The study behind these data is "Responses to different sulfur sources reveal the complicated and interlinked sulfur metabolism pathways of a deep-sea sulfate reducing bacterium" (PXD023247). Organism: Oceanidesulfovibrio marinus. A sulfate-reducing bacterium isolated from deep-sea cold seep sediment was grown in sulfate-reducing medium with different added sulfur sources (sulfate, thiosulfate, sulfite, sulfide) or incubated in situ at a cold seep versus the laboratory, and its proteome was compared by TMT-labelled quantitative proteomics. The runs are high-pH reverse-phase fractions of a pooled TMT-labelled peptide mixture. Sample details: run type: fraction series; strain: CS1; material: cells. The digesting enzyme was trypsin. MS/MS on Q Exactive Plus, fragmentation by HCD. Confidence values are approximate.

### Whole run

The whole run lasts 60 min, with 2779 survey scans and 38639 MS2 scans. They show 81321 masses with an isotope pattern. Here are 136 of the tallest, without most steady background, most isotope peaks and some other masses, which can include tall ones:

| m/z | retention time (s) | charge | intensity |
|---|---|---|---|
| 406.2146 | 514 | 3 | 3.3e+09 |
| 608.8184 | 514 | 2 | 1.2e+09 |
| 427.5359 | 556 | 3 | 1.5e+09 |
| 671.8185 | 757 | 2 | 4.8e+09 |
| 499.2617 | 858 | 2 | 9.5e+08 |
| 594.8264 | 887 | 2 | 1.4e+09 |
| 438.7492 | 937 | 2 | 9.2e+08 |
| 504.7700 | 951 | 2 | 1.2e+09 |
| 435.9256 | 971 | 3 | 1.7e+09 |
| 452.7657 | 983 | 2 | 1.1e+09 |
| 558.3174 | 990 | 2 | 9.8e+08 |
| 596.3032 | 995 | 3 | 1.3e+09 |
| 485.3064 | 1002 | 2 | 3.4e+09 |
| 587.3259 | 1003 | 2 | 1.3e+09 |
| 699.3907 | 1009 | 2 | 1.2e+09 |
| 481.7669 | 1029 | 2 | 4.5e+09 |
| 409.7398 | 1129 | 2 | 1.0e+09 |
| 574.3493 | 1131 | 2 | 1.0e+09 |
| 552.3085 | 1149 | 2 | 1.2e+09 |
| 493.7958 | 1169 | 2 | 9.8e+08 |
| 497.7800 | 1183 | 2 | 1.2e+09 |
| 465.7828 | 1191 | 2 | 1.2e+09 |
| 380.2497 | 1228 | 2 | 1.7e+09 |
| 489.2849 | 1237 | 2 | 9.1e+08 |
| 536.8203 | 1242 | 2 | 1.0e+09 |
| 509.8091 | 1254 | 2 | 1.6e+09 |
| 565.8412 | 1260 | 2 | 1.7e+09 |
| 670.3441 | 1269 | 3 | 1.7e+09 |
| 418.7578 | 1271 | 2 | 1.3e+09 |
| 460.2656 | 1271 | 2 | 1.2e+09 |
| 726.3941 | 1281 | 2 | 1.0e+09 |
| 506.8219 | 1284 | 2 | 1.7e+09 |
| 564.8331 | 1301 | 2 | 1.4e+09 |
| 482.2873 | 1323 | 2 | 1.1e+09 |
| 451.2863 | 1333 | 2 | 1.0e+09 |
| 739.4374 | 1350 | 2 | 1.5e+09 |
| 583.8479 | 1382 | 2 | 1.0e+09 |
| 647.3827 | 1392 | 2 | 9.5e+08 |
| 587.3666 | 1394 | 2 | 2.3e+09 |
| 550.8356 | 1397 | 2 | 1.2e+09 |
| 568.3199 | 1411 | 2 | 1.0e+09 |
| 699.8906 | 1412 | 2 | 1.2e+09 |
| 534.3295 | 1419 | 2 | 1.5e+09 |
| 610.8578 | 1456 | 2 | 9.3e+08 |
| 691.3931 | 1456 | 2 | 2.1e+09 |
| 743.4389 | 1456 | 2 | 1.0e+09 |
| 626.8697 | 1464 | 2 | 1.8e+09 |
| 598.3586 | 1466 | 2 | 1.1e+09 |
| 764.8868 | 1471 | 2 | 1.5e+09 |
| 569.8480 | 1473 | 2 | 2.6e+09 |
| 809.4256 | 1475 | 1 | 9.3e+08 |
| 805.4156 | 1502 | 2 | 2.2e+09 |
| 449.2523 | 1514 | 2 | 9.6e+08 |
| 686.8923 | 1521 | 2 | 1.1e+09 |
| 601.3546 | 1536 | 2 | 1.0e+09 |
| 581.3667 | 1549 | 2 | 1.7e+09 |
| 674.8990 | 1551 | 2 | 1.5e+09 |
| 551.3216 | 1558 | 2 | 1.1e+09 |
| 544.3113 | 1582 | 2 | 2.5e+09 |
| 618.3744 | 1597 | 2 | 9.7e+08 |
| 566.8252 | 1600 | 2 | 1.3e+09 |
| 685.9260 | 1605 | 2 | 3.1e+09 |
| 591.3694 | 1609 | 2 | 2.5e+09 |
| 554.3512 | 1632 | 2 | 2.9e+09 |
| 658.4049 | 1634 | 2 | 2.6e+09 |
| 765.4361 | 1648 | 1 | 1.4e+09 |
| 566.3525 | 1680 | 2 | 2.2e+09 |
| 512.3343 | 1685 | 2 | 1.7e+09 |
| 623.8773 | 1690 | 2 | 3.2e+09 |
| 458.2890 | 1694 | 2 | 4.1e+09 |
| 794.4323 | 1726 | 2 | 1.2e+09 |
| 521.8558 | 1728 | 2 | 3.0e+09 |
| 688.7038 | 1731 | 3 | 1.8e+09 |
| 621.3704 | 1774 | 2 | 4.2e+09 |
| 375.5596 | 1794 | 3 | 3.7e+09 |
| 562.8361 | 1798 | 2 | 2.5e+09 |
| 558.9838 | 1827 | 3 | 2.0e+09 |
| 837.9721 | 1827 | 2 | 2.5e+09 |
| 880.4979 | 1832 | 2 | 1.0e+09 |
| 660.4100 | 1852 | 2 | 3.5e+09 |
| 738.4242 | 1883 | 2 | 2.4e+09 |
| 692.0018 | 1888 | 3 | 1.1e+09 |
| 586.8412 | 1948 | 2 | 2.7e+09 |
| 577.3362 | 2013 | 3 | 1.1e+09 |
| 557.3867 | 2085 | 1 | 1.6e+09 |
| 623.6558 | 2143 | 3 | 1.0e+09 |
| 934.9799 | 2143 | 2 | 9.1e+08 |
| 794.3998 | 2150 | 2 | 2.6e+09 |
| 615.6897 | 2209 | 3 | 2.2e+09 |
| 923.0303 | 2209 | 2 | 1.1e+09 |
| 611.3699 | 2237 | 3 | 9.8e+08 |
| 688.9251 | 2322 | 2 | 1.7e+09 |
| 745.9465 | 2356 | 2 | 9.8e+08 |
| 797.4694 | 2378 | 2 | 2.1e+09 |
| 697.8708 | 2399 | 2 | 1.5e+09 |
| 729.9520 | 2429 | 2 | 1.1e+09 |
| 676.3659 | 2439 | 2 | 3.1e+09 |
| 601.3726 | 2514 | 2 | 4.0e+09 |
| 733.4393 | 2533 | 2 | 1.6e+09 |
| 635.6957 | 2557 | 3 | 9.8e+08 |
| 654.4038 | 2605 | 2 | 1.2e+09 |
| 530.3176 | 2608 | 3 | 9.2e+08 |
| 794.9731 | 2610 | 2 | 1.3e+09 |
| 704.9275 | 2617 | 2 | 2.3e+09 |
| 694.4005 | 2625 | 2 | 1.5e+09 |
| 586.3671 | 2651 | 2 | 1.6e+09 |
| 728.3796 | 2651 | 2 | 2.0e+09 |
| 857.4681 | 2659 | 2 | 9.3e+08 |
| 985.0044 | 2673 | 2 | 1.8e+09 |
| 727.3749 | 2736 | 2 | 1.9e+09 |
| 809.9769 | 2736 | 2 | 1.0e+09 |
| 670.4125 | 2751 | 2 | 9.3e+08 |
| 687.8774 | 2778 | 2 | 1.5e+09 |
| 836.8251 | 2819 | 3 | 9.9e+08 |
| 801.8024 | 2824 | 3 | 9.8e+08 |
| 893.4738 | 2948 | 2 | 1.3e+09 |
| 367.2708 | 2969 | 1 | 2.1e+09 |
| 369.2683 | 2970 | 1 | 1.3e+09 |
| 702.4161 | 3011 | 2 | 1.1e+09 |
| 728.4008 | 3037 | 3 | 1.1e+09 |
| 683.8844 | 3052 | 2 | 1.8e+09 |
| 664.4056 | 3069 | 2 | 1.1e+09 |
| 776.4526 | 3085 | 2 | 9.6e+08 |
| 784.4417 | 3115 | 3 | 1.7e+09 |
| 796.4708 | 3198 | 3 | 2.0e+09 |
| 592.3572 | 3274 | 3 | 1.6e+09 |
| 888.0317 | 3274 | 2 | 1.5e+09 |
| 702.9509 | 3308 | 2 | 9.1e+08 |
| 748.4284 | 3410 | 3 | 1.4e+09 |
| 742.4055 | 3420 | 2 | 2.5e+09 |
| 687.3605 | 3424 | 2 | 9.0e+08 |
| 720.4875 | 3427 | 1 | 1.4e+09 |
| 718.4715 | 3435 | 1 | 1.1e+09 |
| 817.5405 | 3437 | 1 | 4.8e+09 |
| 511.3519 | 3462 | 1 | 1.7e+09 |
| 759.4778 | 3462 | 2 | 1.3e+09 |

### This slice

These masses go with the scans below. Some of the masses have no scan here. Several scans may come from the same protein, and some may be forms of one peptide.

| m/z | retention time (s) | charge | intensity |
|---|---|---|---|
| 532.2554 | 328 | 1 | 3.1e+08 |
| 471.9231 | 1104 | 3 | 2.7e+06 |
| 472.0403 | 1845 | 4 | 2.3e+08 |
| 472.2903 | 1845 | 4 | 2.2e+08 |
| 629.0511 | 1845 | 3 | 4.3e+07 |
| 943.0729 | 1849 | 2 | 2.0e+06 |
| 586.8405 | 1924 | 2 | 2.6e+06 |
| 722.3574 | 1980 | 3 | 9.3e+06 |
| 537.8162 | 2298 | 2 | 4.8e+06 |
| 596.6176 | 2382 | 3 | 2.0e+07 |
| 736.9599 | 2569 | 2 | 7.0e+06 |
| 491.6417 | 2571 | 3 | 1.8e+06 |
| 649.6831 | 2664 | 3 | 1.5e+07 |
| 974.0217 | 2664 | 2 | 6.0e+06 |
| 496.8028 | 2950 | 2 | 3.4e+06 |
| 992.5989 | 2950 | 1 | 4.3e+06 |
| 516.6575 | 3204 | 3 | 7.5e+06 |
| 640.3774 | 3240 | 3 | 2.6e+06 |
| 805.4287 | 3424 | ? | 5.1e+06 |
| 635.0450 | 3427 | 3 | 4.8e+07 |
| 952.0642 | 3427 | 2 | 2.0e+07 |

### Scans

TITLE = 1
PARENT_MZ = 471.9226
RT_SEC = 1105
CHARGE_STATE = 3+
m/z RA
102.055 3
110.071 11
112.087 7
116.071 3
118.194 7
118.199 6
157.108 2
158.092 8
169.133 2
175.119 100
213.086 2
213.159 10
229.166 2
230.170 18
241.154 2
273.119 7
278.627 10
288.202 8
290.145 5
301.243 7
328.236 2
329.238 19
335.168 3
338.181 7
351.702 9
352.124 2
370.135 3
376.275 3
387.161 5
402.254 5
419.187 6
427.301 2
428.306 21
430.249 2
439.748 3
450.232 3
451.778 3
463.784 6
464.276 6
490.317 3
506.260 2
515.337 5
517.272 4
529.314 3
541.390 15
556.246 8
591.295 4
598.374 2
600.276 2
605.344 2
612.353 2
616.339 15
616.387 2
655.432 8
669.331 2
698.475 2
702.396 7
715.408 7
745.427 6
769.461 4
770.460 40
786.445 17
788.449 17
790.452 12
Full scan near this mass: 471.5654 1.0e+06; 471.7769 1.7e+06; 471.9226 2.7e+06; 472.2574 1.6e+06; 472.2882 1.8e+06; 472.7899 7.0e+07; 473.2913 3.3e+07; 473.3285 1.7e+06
What each peak is: imm. E at 102.055, imm. H at 110.071, imm. R-NH3 at 112.087, y1-H2O+ at 157.108, y1-NH3+ at 158.092, y1+ at 175.119, whole tag at 230.170, y2-NH3+ at 273.119, y4++ at 278.627, y2+ at 290.145, y5++ at 335.168, b2+ at 402.254, y3+ at 419.187, b3+ at 515.337, y4+ at 556.246, b4-H2O+ at 598.374, b4+ at 616.387, y5+ at 669.331, b5+ at 745.427
Top candidate: (+229.16)-TALTEIHEDR, 99%
Source protein: Phenylalanine--tRNA ligase alpha subunit (pheS, A0ABX6NIE3)

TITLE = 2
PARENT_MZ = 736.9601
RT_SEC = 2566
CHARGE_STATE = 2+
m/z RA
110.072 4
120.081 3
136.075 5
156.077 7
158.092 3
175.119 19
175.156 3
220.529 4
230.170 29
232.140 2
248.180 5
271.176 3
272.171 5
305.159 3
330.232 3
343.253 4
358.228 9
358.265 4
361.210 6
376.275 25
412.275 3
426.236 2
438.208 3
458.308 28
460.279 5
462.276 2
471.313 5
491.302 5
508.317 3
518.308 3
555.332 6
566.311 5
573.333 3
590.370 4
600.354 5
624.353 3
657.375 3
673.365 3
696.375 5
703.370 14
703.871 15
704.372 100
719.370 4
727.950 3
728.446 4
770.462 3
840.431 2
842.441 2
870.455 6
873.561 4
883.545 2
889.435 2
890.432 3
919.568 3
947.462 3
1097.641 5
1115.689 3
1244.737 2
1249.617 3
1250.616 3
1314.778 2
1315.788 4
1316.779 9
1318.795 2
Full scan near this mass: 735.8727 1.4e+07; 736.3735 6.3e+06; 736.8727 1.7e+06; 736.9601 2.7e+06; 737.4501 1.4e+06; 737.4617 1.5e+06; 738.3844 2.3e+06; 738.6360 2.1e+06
What each peak is: whole tag at 230.170, a1+ at 330.232, b1+ at 358.228, y1-H2O+ at 358.265, y1+ at 376.275, b2+ at 471.313, y2+ at 491.302, y3+ at 590.370, b3+ at 600.354, b4+ at 657.375, prec-H2O++ at 727.950, prec-NH3++ at 728.446, b5+ at 770.462, y6+ at 873.561, b6+ at 883.545, b8+ at 1097.641, y8+ at 1115.689
Top candidate: (+229.16)-QIEGLLVDK(+229.16), 99%
Source protein: Phenylalanine--tRNA ligase alpha subunit (pheS, A0ABX6NIE3)

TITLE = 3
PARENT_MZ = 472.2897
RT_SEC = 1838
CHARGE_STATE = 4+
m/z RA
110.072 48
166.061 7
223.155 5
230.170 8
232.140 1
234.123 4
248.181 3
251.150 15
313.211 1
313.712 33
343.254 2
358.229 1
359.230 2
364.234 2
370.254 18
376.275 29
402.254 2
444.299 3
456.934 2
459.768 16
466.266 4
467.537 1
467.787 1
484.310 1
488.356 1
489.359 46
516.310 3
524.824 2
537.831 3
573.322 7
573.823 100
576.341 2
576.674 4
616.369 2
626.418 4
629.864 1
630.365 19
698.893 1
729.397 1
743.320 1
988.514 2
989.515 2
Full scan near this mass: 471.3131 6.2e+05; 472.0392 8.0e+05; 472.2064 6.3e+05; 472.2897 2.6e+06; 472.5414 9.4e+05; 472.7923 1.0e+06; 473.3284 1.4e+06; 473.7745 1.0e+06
What each peak is: imm. H at 110.072, internal-IH-CO at 223.155, whole tag at 230.170, internal-IH at 251.150, y3++ at 313.712, internal-IHL at 364.234, y4++ at 370.254, y1+ at 376.275, b3++ at 402.254, b4++ at 459.768, b8+++ at 466.266, prec-H2O++++ at 467.537, prec-NH3++++ at 467.787, y6++ at 484.310, y2+ at 489.359, b5++ at 516.310, b6++ at 573.823, y3+ at 626.418, b7++ at 630.365, b8++ at 698.893
Top candidate: (+229.16)-SK(+229.16)EDLDIHLK(+229.16) with an M+1 precursor, 99%
Source protein: Antibiotic biosynthesis monooxygenase (E8L03_01055, A0ABX6NAH4)

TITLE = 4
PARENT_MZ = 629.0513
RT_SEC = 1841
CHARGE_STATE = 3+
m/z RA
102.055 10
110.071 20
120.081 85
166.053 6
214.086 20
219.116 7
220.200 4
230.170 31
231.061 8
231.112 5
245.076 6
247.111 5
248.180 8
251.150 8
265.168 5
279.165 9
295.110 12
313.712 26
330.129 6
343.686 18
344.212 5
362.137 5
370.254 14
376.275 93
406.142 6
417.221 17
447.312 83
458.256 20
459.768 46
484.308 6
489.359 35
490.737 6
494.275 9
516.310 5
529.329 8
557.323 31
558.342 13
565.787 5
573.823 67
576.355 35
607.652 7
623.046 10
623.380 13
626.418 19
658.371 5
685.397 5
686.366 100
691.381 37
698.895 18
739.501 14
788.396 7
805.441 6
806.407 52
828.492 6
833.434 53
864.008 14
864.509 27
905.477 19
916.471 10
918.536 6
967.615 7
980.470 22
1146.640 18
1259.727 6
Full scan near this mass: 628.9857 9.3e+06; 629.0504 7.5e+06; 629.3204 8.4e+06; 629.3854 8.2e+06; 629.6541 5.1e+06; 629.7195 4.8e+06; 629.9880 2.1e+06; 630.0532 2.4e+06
What each peak is: imm. E at 102.055, imm. H at 110.071, whole tag at 230.170, y3++ at 313.712, y4++ at 370.254, y1+ at 376.275, b4++ at 459.768, y6++ at 484.308, y2+ at 489.359, b5++ at 516.310, b6++ at 573.823, prec-H2O+++ at 623.046, prec-NH3+++ at 623.380, y3+ at 626.418, b8++ at 698.895, y4+ at 739.501, b4+ at 918.536, y6+ at 967.615, b6+ at 1146.640, b7+ at 1259.727
Top candidate: (+229.16)-SK(+229.16)EDLDIHLK(+229.16), 99%
Source protein: Antibiotic biosynthesis monooxygenase (E8L03_01055, A0ABX6NAH4)
Looks chimeric with: (+229.16)-NNVEFM(+15.99)VDDEAK(+229.16) (3+, m/z 628.99): y2+ at 447.312, b2+ at 458.256, b3+ at 557.323, y3+ at 576.355, b4+ at 686.366, y4+ at 691.381, y5+ at 806.407, b5+ at 833.434, y6+ at 905.477, b6+ at 980.470

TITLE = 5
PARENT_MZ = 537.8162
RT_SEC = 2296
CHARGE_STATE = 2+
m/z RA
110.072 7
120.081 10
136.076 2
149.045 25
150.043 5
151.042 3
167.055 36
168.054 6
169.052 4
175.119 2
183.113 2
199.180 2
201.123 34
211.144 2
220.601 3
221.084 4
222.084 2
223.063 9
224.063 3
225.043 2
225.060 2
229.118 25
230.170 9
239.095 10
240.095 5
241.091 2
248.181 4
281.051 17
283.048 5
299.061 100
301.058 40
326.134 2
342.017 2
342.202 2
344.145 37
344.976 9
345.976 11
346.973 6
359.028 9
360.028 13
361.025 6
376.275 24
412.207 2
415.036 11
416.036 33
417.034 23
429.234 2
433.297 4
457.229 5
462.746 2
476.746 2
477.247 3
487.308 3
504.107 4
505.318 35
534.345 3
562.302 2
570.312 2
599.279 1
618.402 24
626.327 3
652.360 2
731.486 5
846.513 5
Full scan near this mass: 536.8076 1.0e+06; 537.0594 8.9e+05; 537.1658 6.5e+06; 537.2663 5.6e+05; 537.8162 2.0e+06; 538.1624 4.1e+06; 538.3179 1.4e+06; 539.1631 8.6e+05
What each peak is: whole tag at 230.170, y1+ at 376.275, a4+ at 429.234, b4+ at 457.229, y2-H2O+ at 487.308, y2+ at 505.318, b5+ at 570.312, y3+ at 618.402
Top candidate: (+42.01)-ALETIEK(+229.16), 70%; alternatively other, 30%

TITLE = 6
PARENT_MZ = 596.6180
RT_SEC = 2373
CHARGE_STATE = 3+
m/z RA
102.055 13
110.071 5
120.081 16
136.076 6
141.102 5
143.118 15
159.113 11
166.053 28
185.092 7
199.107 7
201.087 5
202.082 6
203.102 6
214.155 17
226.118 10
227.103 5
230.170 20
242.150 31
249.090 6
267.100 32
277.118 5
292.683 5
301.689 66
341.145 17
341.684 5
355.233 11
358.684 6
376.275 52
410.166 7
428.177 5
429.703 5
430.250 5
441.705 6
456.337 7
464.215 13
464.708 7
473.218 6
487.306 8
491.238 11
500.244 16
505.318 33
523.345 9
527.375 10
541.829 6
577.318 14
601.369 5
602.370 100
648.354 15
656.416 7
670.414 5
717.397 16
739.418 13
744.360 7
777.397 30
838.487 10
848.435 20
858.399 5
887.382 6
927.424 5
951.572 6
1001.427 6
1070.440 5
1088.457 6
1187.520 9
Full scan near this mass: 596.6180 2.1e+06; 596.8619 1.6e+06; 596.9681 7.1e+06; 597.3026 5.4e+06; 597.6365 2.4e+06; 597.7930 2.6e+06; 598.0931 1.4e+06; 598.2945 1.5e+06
What each peak is: nothing assigned
Top candidate: unidentified

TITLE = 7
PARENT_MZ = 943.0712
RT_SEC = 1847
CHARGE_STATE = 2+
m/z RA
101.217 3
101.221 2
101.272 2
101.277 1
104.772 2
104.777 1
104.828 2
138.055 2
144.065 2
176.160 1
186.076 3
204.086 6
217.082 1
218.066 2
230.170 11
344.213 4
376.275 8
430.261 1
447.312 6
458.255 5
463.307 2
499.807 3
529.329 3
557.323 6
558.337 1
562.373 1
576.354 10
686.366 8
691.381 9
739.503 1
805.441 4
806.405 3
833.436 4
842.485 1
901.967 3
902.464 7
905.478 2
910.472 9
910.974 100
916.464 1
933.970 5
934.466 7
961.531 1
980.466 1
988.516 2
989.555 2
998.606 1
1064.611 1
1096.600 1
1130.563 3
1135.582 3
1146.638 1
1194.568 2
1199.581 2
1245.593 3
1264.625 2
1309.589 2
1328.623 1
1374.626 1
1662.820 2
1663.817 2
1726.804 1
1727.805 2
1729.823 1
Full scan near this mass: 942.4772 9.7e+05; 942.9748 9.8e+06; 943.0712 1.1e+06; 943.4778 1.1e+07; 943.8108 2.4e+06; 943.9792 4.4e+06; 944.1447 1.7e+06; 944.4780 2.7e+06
Same neutral mass as scan 4, in a different charge state and at about the same time. Shared peaks include that scan's b6+, y1+ and y4+.
What each peak is: whole tag at 230.170, y1+ at 376.275, y4+ at 739.503, y7-H2O+ at 1064.611, b6+ at 1146.638
Top candidate: (+229.16)-SK(+229.16)EDLDIHLK(+229.16), 60%; alternatively other, 40%
Source protein: Antibiotic biosynthesis monooxygenase (E8L03_01055, A0ABX6NAH4), if the peptide is right
Looks chimeric with: (+229.16)-NNVEFM(+15.99)VDDEAK(+229.16) (2+, m/z 942.97): y2+ at 447.312, b2+ at 458.255, b3+ at 557.323, y3+ at 576.354, b4+ at 686.366, y4+ at 691.381, y5+ at 806.405, b5+ at 833.436, y6+ at 905.478, b6+ at 980.466, b8+ at 1194.568, y8+ at 1199.581, b9+ at 1309.589, y9+ at 1328.623

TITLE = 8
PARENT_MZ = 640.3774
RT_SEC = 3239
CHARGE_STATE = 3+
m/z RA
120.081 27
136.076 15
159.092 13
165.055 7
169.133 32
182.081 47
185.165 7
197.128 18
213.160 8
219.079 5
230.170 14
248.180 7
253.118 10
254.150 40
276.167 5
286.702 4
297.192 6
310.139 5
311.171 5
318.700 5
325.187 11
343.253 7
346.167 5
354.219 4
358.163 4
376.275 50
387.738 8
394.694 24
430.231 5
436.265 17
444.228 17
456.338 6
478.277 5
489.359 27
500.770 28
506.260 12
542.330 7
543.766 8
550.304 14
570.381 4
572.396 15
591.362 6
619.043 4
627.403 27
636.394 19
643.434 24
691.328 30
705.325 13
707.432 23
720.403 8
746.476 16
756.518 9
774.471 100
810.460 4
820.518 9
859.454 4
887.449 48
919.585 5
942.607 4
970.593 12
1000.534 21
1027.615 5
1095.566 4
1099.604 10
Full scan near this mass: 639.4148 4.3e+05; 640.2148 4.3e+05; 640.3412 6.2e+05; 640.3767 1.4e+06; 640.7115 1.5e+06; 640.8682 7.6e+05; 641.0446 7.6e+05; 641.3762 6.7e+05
What each peak is: whole tag at 230.170, y3-CH4SO++ at 286.702, y3++ at 318.700, y4++ at 354.219, y1+ at 376.275, b2-H2O+ at 430.231, y2+ at 489.359, y3-CH4SO+ at 572.396, prec-CH4SO+++ at 619.043, y3+ at 636.394, y4-CH4SO+ at 643.434, b4+ at 691.328, y4+ at 707.432, y5-CH4SO+ at 756.518, y5+ at 820.518, a6+ at 859.454, b6+ at 887.449, y6+ at 919.585, b7+ at 1000.534, b8+ at 1099.604
Top candidate: (+229.16)-MSNEPVIVLAM(+15.99)LK(+229.16), 99%
Source protein: Antibiotic biosynthesis monooxygenase (E8L03_01055, A0ABX6NAH4)

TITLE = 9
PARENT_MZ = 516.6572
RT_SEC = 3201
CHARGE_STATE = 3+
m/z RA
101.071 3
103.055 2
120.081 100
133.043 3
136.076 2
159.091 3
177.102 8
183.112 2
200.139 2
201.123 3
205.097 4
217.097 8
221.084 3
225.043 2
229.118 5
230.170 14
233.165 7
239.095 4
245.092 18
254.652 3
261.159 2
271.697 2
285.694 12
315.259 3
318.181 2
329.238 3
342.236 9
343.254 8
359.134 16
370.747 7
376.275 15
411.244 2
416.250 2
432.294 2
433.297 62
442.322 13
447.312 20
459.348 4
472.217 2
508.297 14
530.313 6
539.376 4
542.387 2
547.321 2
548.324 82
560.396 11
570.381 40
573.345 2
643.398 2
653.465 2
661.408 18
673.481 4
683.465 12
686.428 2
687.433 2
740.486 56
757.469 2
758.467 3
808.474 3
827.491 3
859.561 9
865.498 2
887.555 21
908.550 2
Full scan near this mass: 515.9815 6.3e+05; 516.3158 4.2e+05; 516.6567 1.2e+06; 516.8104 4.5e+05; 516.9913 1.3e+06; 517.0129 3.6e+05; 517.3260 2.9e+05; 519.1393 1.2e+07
What each peak is: whole tag at 230.170, a1+ at 315.259, b1+ at 343.254, y1+ at 376.275, b2+ at 442.322, y2+ at 447.312
Top candidate: (+229.16)-LVRAAHSHAK(+229.16), 70%; alternatively other, 30%
Source protein: Antibiotic biosynthesis monooxygenase (E8L03_01055, A0ABX6NAH4), if the peptide is right

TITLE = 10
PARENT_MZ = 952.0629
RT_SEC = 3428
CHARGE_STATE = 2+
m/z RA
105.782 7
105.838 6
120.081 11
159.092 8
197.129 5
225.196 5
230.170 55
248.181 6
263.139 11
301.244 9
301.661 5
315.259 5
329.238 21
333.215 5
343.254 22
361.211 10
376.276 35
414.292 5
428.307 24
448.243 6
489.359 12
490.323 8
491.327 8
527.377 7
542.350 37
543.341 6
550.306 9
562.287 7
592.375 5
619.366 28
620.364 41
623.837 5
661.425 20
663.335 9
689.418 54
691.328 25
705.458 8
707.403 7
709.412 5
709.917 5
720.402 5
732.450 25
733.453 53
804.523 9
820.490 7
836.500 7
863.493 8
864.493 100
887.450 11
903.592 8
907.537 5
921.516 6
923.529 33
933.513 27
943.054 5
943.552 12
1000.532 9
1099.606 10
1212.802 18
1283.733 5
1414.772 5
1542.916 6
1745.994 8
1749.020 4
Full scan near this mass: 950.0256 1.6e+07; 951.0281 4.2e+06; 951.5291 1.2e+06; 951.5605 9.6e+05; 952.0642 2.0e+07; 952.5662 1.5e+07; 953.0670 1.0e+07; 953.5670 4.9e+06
Against scan 8, the neutral mass is about 16.00 Da lighter. Recurring here: scan 8's b4+, b6+, b7+, b8+, y1+ and y2+. Shifted by that mass: scan 8's y5+ to 804.523, y6+ to 903.592.
What each peak is: whole tag at 230.170, a1+ at 333.215, b1+ at 361.211, y1+ at 376.276, b2+ at 448.243, y2+ at 489.359, b3+ at 562.287, a4+ at 663.335, b4+ at 691.328, y5+ at 804.523, b6+ at 887.450, y6+ at 903.592, prec-H2O++ at 943.054, prec-NH3++ at 943.552, b7+ at 1000.532, b8+ at 1099.606, y9+ at 1212.802, b10+ at 1283.733, b11+ at 1414.772, y12+ at 1542.916
Top candidate: (+229.16)-MSNEPVIVLAMLK(+229.16), 99%
Source protein: Antibiotic biosynthesis monooxygenase (E8L03_01055, A0ABX6NAH4)

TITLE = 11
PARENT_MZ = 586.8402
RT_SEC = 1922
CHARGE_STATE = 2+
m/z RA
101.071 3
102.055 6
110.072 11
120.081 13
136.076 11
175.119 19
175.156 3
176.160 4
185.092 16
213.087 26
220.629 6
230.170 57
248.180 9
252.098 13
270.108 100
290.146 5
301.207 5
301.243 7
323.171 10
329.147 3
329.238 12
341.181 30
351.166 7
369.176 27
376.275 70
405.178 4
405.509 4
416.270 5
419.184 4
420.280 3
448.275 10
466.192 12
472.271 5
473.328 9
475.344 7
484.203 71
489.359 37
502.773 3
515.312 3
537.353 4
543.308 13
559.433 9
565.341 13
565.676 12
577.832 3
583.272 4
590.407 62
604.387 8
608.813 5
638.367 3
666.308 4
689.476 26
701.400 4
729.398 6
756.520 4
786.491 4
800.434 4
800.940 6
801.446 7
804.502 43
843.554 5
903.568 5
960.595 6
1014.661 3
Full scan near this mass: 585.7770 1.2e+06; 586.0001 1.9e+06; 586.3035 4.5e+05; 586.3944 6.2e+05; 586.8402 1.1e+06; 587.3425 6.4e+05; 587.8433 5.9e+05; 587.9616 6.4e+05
What each peak is: nothing assigned
Top candidate: no peptide assigned

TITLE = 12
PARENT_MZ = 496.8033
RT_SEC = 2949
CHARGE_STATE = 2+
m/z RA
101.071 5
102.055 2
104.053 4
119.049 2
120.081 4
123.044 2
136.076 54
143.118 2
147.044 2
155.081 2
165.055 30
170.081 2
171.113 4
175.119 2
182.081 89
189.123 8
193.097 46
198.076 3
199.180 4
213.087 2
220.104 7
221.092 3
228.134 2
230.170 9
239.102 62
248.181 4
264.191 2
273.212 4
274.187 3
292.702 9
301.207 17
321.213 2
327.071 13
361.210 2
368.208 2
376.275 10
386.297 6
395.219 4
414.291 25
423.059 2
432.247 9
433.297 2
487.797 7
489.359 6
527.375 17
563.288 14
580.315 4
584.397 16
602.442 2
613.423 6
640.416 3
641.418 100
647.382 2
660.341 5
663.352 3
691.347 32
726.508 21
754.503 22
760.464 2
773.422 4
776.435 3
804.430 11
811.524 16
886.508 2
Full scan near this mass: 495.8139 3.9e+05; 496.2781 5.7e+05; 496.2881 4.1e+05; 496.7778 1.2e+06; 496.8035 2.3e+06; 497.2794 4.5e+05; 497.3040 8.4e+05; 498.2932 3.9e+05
What each peak is: imm. Y at 136.076, internal-LG-CO at 143.118, internal-LG at 171.113, y1+ at 182.081, y2-H2O+ at 221.092, internal-LGG at 228.134, whole tag at 230.170, y2+ at 239.102, a1+ at 273.212, b1+ at 301.207, a2+ at 386.297, b2+ at 414.291, prec-H2O++ at 487.797, b3+ at 527.375, b4+ at 584.397, a5+ at 613.423, b5+ at 641.418, a6+ at 726.508, b6+ at 754.503, b7+ at 811.524
Top candidate: (+229.16)-AILGGLGY, 99%
Source protein: CYTH domain-containing protein (E8L03_04775, A0ABX6NCF6)

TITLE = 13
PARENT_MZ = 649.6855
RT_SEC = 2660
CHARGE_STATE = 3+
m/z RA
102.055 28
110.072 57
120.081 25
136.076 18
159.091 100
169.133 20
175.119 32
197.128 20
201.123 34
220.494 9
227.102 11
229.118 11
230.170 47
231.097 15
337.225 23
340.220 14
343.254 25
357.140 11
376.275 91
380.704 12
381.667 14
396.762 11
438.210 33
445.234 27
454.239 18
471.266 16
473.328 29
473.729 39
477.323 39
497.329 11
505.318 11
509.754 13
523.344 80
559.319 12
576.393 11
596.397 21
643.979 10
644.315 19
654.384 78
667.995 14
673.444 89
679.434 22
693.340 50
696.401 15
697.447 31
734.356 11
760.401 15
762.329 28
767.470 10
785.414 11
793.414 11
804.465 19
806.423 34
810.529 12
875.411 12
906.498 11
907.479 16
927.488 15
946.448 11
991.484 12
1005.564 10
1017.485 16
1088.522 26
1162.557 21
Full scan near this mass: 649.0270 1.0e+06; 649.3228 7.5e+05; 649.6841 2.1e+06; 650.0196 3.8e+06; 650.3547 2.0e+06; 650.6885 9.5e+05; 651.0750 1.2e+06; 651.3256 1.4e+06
What each peak is: imm. E at 102.055, imm. W at 159.091, whole tag at 230.170, y4++ at 337.225, y1+ at 376.275, y2+ at 477.323, y3+ at 576.393, y4+ at 673.444, b5+ at 762.329, b6+ at 875.411, b7+ at 946.448, b8+ at 1017.485, b9+ at 1088.522
Top candidate: (+229.16)-GEC(+57.02)DALAAAWPVTK(+229.16), 99%
Source protein: UTP--glucose-1-phosphate uridylyltransferase (E8L03_06765, A0ABX6NDG5)
Looks chimeric with: (+229.16)-GMEVFLVHGELEK(+229.16) (3+, m/z 649.37): y2+ at 505.318, b5+ at 793.414, y5+ at 804.465, b6+ at 906.498, b7+ at 1005.564

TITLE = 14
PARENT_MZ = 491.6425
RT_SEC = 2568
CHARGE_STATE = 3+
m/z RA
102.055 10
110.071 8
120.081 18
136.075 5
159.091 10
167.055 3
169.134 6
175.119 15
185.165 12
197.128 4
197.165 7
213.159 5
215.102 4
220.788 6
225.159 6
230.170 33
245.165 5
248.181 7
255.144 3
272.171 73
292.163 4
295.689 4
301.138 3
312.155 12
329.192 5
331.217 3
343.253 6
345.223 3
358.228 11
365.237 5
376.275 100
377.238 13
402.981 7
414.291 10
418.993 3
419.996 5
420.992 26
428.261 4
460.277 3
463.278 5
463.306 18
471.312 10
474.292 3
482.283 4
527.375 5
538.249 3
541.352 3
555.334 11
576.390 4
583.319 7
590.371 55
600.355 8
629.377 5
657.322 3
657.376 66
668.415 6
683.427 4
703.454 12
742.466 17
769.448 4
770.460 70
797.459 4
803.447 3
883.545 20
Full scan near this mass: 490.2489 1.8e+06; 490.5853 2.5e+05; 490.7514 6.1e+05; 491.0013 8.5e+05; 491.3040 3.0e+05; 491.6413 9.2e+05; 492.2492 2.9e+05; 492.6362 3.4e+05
The same neutral mass as scan 2, at another charge and at about the same time. Shared peaks include scan 2's b1+, b2+, b3+, b4+, b5+, b6+, y1+ and y3+.
What each peak is: imm. E at 102.055, internal-LV-CO at 185.165, internal-LV at 213.159, internal-VD at 215.102, whole tag at 230.170, y3++ at 295.689, b1+ at 358.228, y1+ at 376.275, b2+ at 471.312, y3+ at 590.371, b3+ at 600.355, a4+ at 629.377, b4+ at 657.376, y4+ at 703.454, a5+ at 742.466, b5+ at 770.460, b6+ at 883.545
Top candidate: (+229.16)-QIEGLLVDK(+229.16), 99%
Source protein: Phenylalanine--tRNA ligase alpha subunit (pheS, A0ABX6NIE3)

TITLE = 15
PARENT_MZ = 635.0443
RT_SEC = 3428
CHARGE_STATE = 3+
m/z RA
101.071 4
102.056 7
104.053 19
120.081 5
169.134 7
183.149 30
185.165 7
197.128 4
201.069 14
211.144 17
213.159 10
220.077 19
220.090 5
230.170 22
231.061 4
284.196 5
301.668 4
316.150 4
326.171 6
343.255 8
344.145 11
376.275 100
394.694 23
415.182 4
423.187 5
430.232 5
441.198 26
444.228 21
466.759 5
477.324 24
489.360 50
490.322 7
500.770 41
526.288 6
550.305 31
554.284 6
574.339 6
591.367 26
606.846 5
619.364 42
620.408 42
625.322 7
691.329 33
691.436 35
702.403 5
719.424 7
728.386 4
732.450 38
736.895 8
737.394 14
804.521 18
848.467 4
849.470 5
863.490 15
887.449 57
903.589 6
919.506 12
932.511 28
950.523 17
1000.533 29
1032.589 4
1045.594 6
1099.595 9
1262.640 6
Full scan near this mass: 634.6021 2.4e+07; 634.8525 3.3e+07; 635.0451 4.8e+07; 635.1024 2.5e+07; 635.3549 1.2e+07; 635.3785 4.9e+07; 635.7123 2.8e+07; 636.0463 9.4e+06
Same neutral mass as scan 10, at another charge and at about the same time. Shared peaks include that scan's b4+, b6+, b7+, b8+, y1+, y2+, y5+ and y6+.
What each peak is: imm. E at 102.056, imm. M at 104.053, whole tag at 230.170, internal-VLA at 284.196, internal-EPV at 326.171, y1+ at 376.275, b2-H2O+ at 430.232, y2+ at 489.360, b4+ at 691.329, y4+ at 691.436, y5+ at 804.521, b6+ at 887.449, y6+ at 903.589, b7+ at 1000.533, b8+ at 1099.595
Top candidate: (+229.16)-MSNEPVIVLAMLK(+229.16), 99%
Source protein: Antibiotic biosynthesis monooxygenase (E8L03_01055, A0ABX6NAH4)

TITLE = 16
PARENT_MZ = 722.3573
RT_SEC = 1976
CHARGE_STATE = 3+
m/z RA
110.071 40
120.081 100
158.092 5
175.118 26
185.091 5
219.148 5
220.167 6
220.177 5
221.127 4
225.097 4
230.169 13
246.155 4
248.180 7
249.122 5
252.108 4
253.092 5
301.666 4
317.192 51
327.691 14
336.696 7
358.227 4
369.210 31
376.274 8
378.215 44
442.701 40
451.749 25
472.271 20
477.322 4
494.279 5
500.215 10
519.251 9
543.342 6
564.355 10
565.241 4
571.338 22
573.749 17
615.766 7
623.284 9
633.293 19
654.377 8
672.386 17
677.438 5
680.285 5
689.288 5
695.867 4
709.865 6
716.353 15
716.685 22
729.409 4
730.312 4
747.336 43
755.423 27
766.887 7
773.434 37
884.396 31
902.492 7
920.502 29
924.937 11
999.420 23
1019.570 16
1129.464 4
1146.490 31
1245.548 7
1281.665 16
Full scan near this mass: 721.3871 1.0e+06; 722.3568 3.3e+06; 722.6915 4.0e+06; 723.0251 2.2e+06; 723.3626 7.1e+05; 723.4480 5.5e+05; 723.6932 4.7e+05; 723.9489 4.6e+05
What each peak is: imm. H at 110.071, imm. F at 120.081, y1-NH3+ at 158.092, y1+ at 175.118, internal-TF-CO at 221.127, internal-DH-CO at 225.097, whole tag at 230.169, y2+ at 246.155, internal-TF at 249.122, internal-HN at 252.108, internal-DH at 253.092, y3+ at 317.192, b2+ at 358.227, y8++ at 442.701, b3+ at 472.271, y9++ at 500.215, y5+ at 519.251, a4+ at 543.342, b4+ at 571.338, y10++ at 573.749, y11++ at 623.284, y6+ at 633.293, b5-H2O+ at 654.377, b5+ at 672.386, b11++ at 709.865, prec-H2O+++ at 716.353, prec-NH3+++ at 716.685, y7-NH3+ at 730.312, y7+ at 747.336, b6-H2O+ at 755.423, b12++ at 766.887, b6+ at 773.434, y8+ at 884.396, b7-H2O+ at 902.492, b7+ at 920.502, b15++ at 924.937, y9+ at 999.420, b8+ at 1019.570, y10-NH3+ at 1129.464, y10+ at 1146.490, y11+ at 1245.548, b10+ at 1281.665
Top candidate: (+229.16)-GANVTTFVFDHNNSDAAR, 99%
Source protein: asparagine synthase (glutamine-hydrolyzing) (E8L03_19605, A0ABX6NJZ8)

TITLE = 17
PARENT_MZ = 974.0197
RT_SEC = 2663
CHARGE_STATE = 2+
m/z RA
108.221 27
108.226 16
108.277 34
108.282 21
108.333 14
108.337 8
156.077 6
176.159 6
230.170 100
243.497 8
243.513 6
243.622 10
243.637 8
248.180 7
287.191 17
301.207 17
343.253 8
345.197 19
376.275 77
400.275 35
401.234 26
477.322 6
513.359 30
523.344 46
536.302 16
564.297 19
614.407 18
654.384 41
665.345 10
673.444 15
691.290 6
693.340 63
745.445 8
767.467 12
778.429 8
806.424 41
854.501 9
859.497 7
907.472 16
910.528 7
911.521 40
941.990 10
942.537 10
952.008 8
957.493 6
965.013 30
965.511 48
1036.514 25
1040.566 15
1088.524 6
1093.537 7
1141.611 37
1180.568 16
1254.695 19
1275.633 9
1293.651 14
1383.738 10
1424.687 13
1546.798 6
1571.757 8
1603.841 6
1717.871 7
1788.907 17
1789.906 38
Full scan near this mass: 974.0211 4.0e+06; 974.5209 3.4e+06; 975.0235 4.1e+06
Same neutral mass as scan 13, at another charge and at about the same time. Shared peaks include that scan's b9+, y1+, y2+ and y4+.
What each peak is: whole tag at 230.170, b1+ at 287.191, y1+ at 376.275, y2+ at 477.322, y4+ at 673.444, b4+ at 691.290, prec-H2O++ at 965.013, prec-NH3++ at 965.511, b9+ at 1088.524, b13+ at 1571.757
Top candidate: (+229.16)-GEC(+57.02)DALAAAWPVTK(+229.16), 90%
Source protein: UTP--glucose-1-phosphate uridylyltransferase (E8L03_06765, A0ABX6NDG5)

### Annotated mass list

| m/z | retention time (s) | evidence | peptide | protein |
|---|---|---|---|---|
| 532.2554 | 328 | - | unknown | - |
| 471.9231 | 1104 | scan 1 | (+229.16)-TALTEIHEDR | pheS |
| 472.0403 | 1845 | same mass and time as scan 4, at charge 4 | (+229.16)-SK(+229.16)EDLDIHLK(+229.16) | Antibiotic biosynthesis monooxygenase (A0ABX6NAH4) |
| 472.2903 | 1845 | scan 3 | (+229.16)-SK(+229.16)EDLDIHLK(+229.16) with an M+1 precursor | Antibiotic biosynthesis monooxygenase (A0ABX6NAH4) |
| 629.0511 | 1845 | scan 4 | (+229.16)-SK(+229.16)EDLDIHLK(+229.16) | Antibiotic biosynthesis monooxygenase (A0ABX6NAH4) |
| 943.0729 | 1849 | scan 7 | (+229.16)-SK(+229.16)EDLDIHLK(+229.16) (uncertain) | Antibiotic biosynthesis monooxygenase (A0ABX6NAH4), if the peptide is right |
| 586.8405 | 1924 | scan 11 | unknown | - |
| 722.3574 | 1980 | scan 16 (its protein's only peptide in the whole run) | (+229.16)-GANVTTFVFDHNNSDAAR | asparagine synthase (glutamine-hydrolyzing) (A0ABX6NJZ8) (rests on one peptide) |
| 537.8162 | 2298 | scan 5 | (+42.01)-ALETIEK(+229.16) (uncertain) | - |
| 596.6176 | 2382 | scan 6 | unknown | - |
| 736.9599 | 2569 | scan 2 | (+229.16)-QIEGLLVDK(+229.16) | pheS |
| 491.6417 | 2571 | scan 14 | (+229.16)-QIEGLLVDK(+229.16) | pheS |
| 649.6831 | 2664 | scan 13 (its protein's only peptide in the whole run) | (+229.16)-GEC(+57.02)DALAAAWPVTK(+229.16) | UTP--glucose-1-phosphate uridylyltransferase (A0ABX6NDG5) (rests on one peptide) |
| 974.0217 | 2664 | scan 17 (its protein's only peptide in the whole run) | (+229.16)-GEC(+57.02)DALAAAWPVTK(+229.16) | UTP--glucose-1-phosphate uridylyltransferase (A0ABX6NDG5) (rests on one peptide) |
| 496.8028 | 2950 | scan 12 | (+229.16)-AILGGLGY | CYTH domain-containing protein (A0ABX6NCF6) |
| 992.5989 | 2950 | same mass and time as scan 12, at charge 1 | (+229.16)-AILGGLGY | CYTH domain-containing protein (A0ABX6NCF6) |
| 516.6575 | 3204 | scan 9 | (+229.16)-LVRAAHSHAK(+229.16) (uncertain) | Antibiotic biosynthesis monooxygenase (A0ABX6NAH4), if the peptide is right |
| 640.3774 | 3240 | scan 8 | (+229.16)-MSNEPVIVLAM(+15.99)LK(+229.16) | Antibiotic biosynthesis monooxygenase (A0ABX6NAH4) |
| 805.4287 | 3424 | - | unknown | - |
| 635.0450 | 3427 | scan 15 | (+229.16)-MSNEPVIVLAMLK(+229.16) | Antibiotic biosynthesis monooxygenase (A0ABX6NAH4) |
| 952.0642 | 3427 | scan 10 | (+229.16)-MSNEPVIVLAMLK(+229.16) | Antibiotic biosynthesis monooxygenase (A0ABX6NAH4) |

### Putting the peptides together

- Scans 1, 2 and 14: 2 peptides of Phenylalanine--tRNA ligase alpha subunit (pheS, A0ABX6NIE3). These scans cover residues 71-80 and 212-220 of its 348 residues.
- Scans 3, 4, 8, 10 and 15: 2 peptides of Antibiotic biosynthesis monooxygenase (E8L03_01055, A0ABX6NAH4). These scans cover residues 127-139 and 189-198 of its 226 residues. Scans 7 and 9 may belong here too.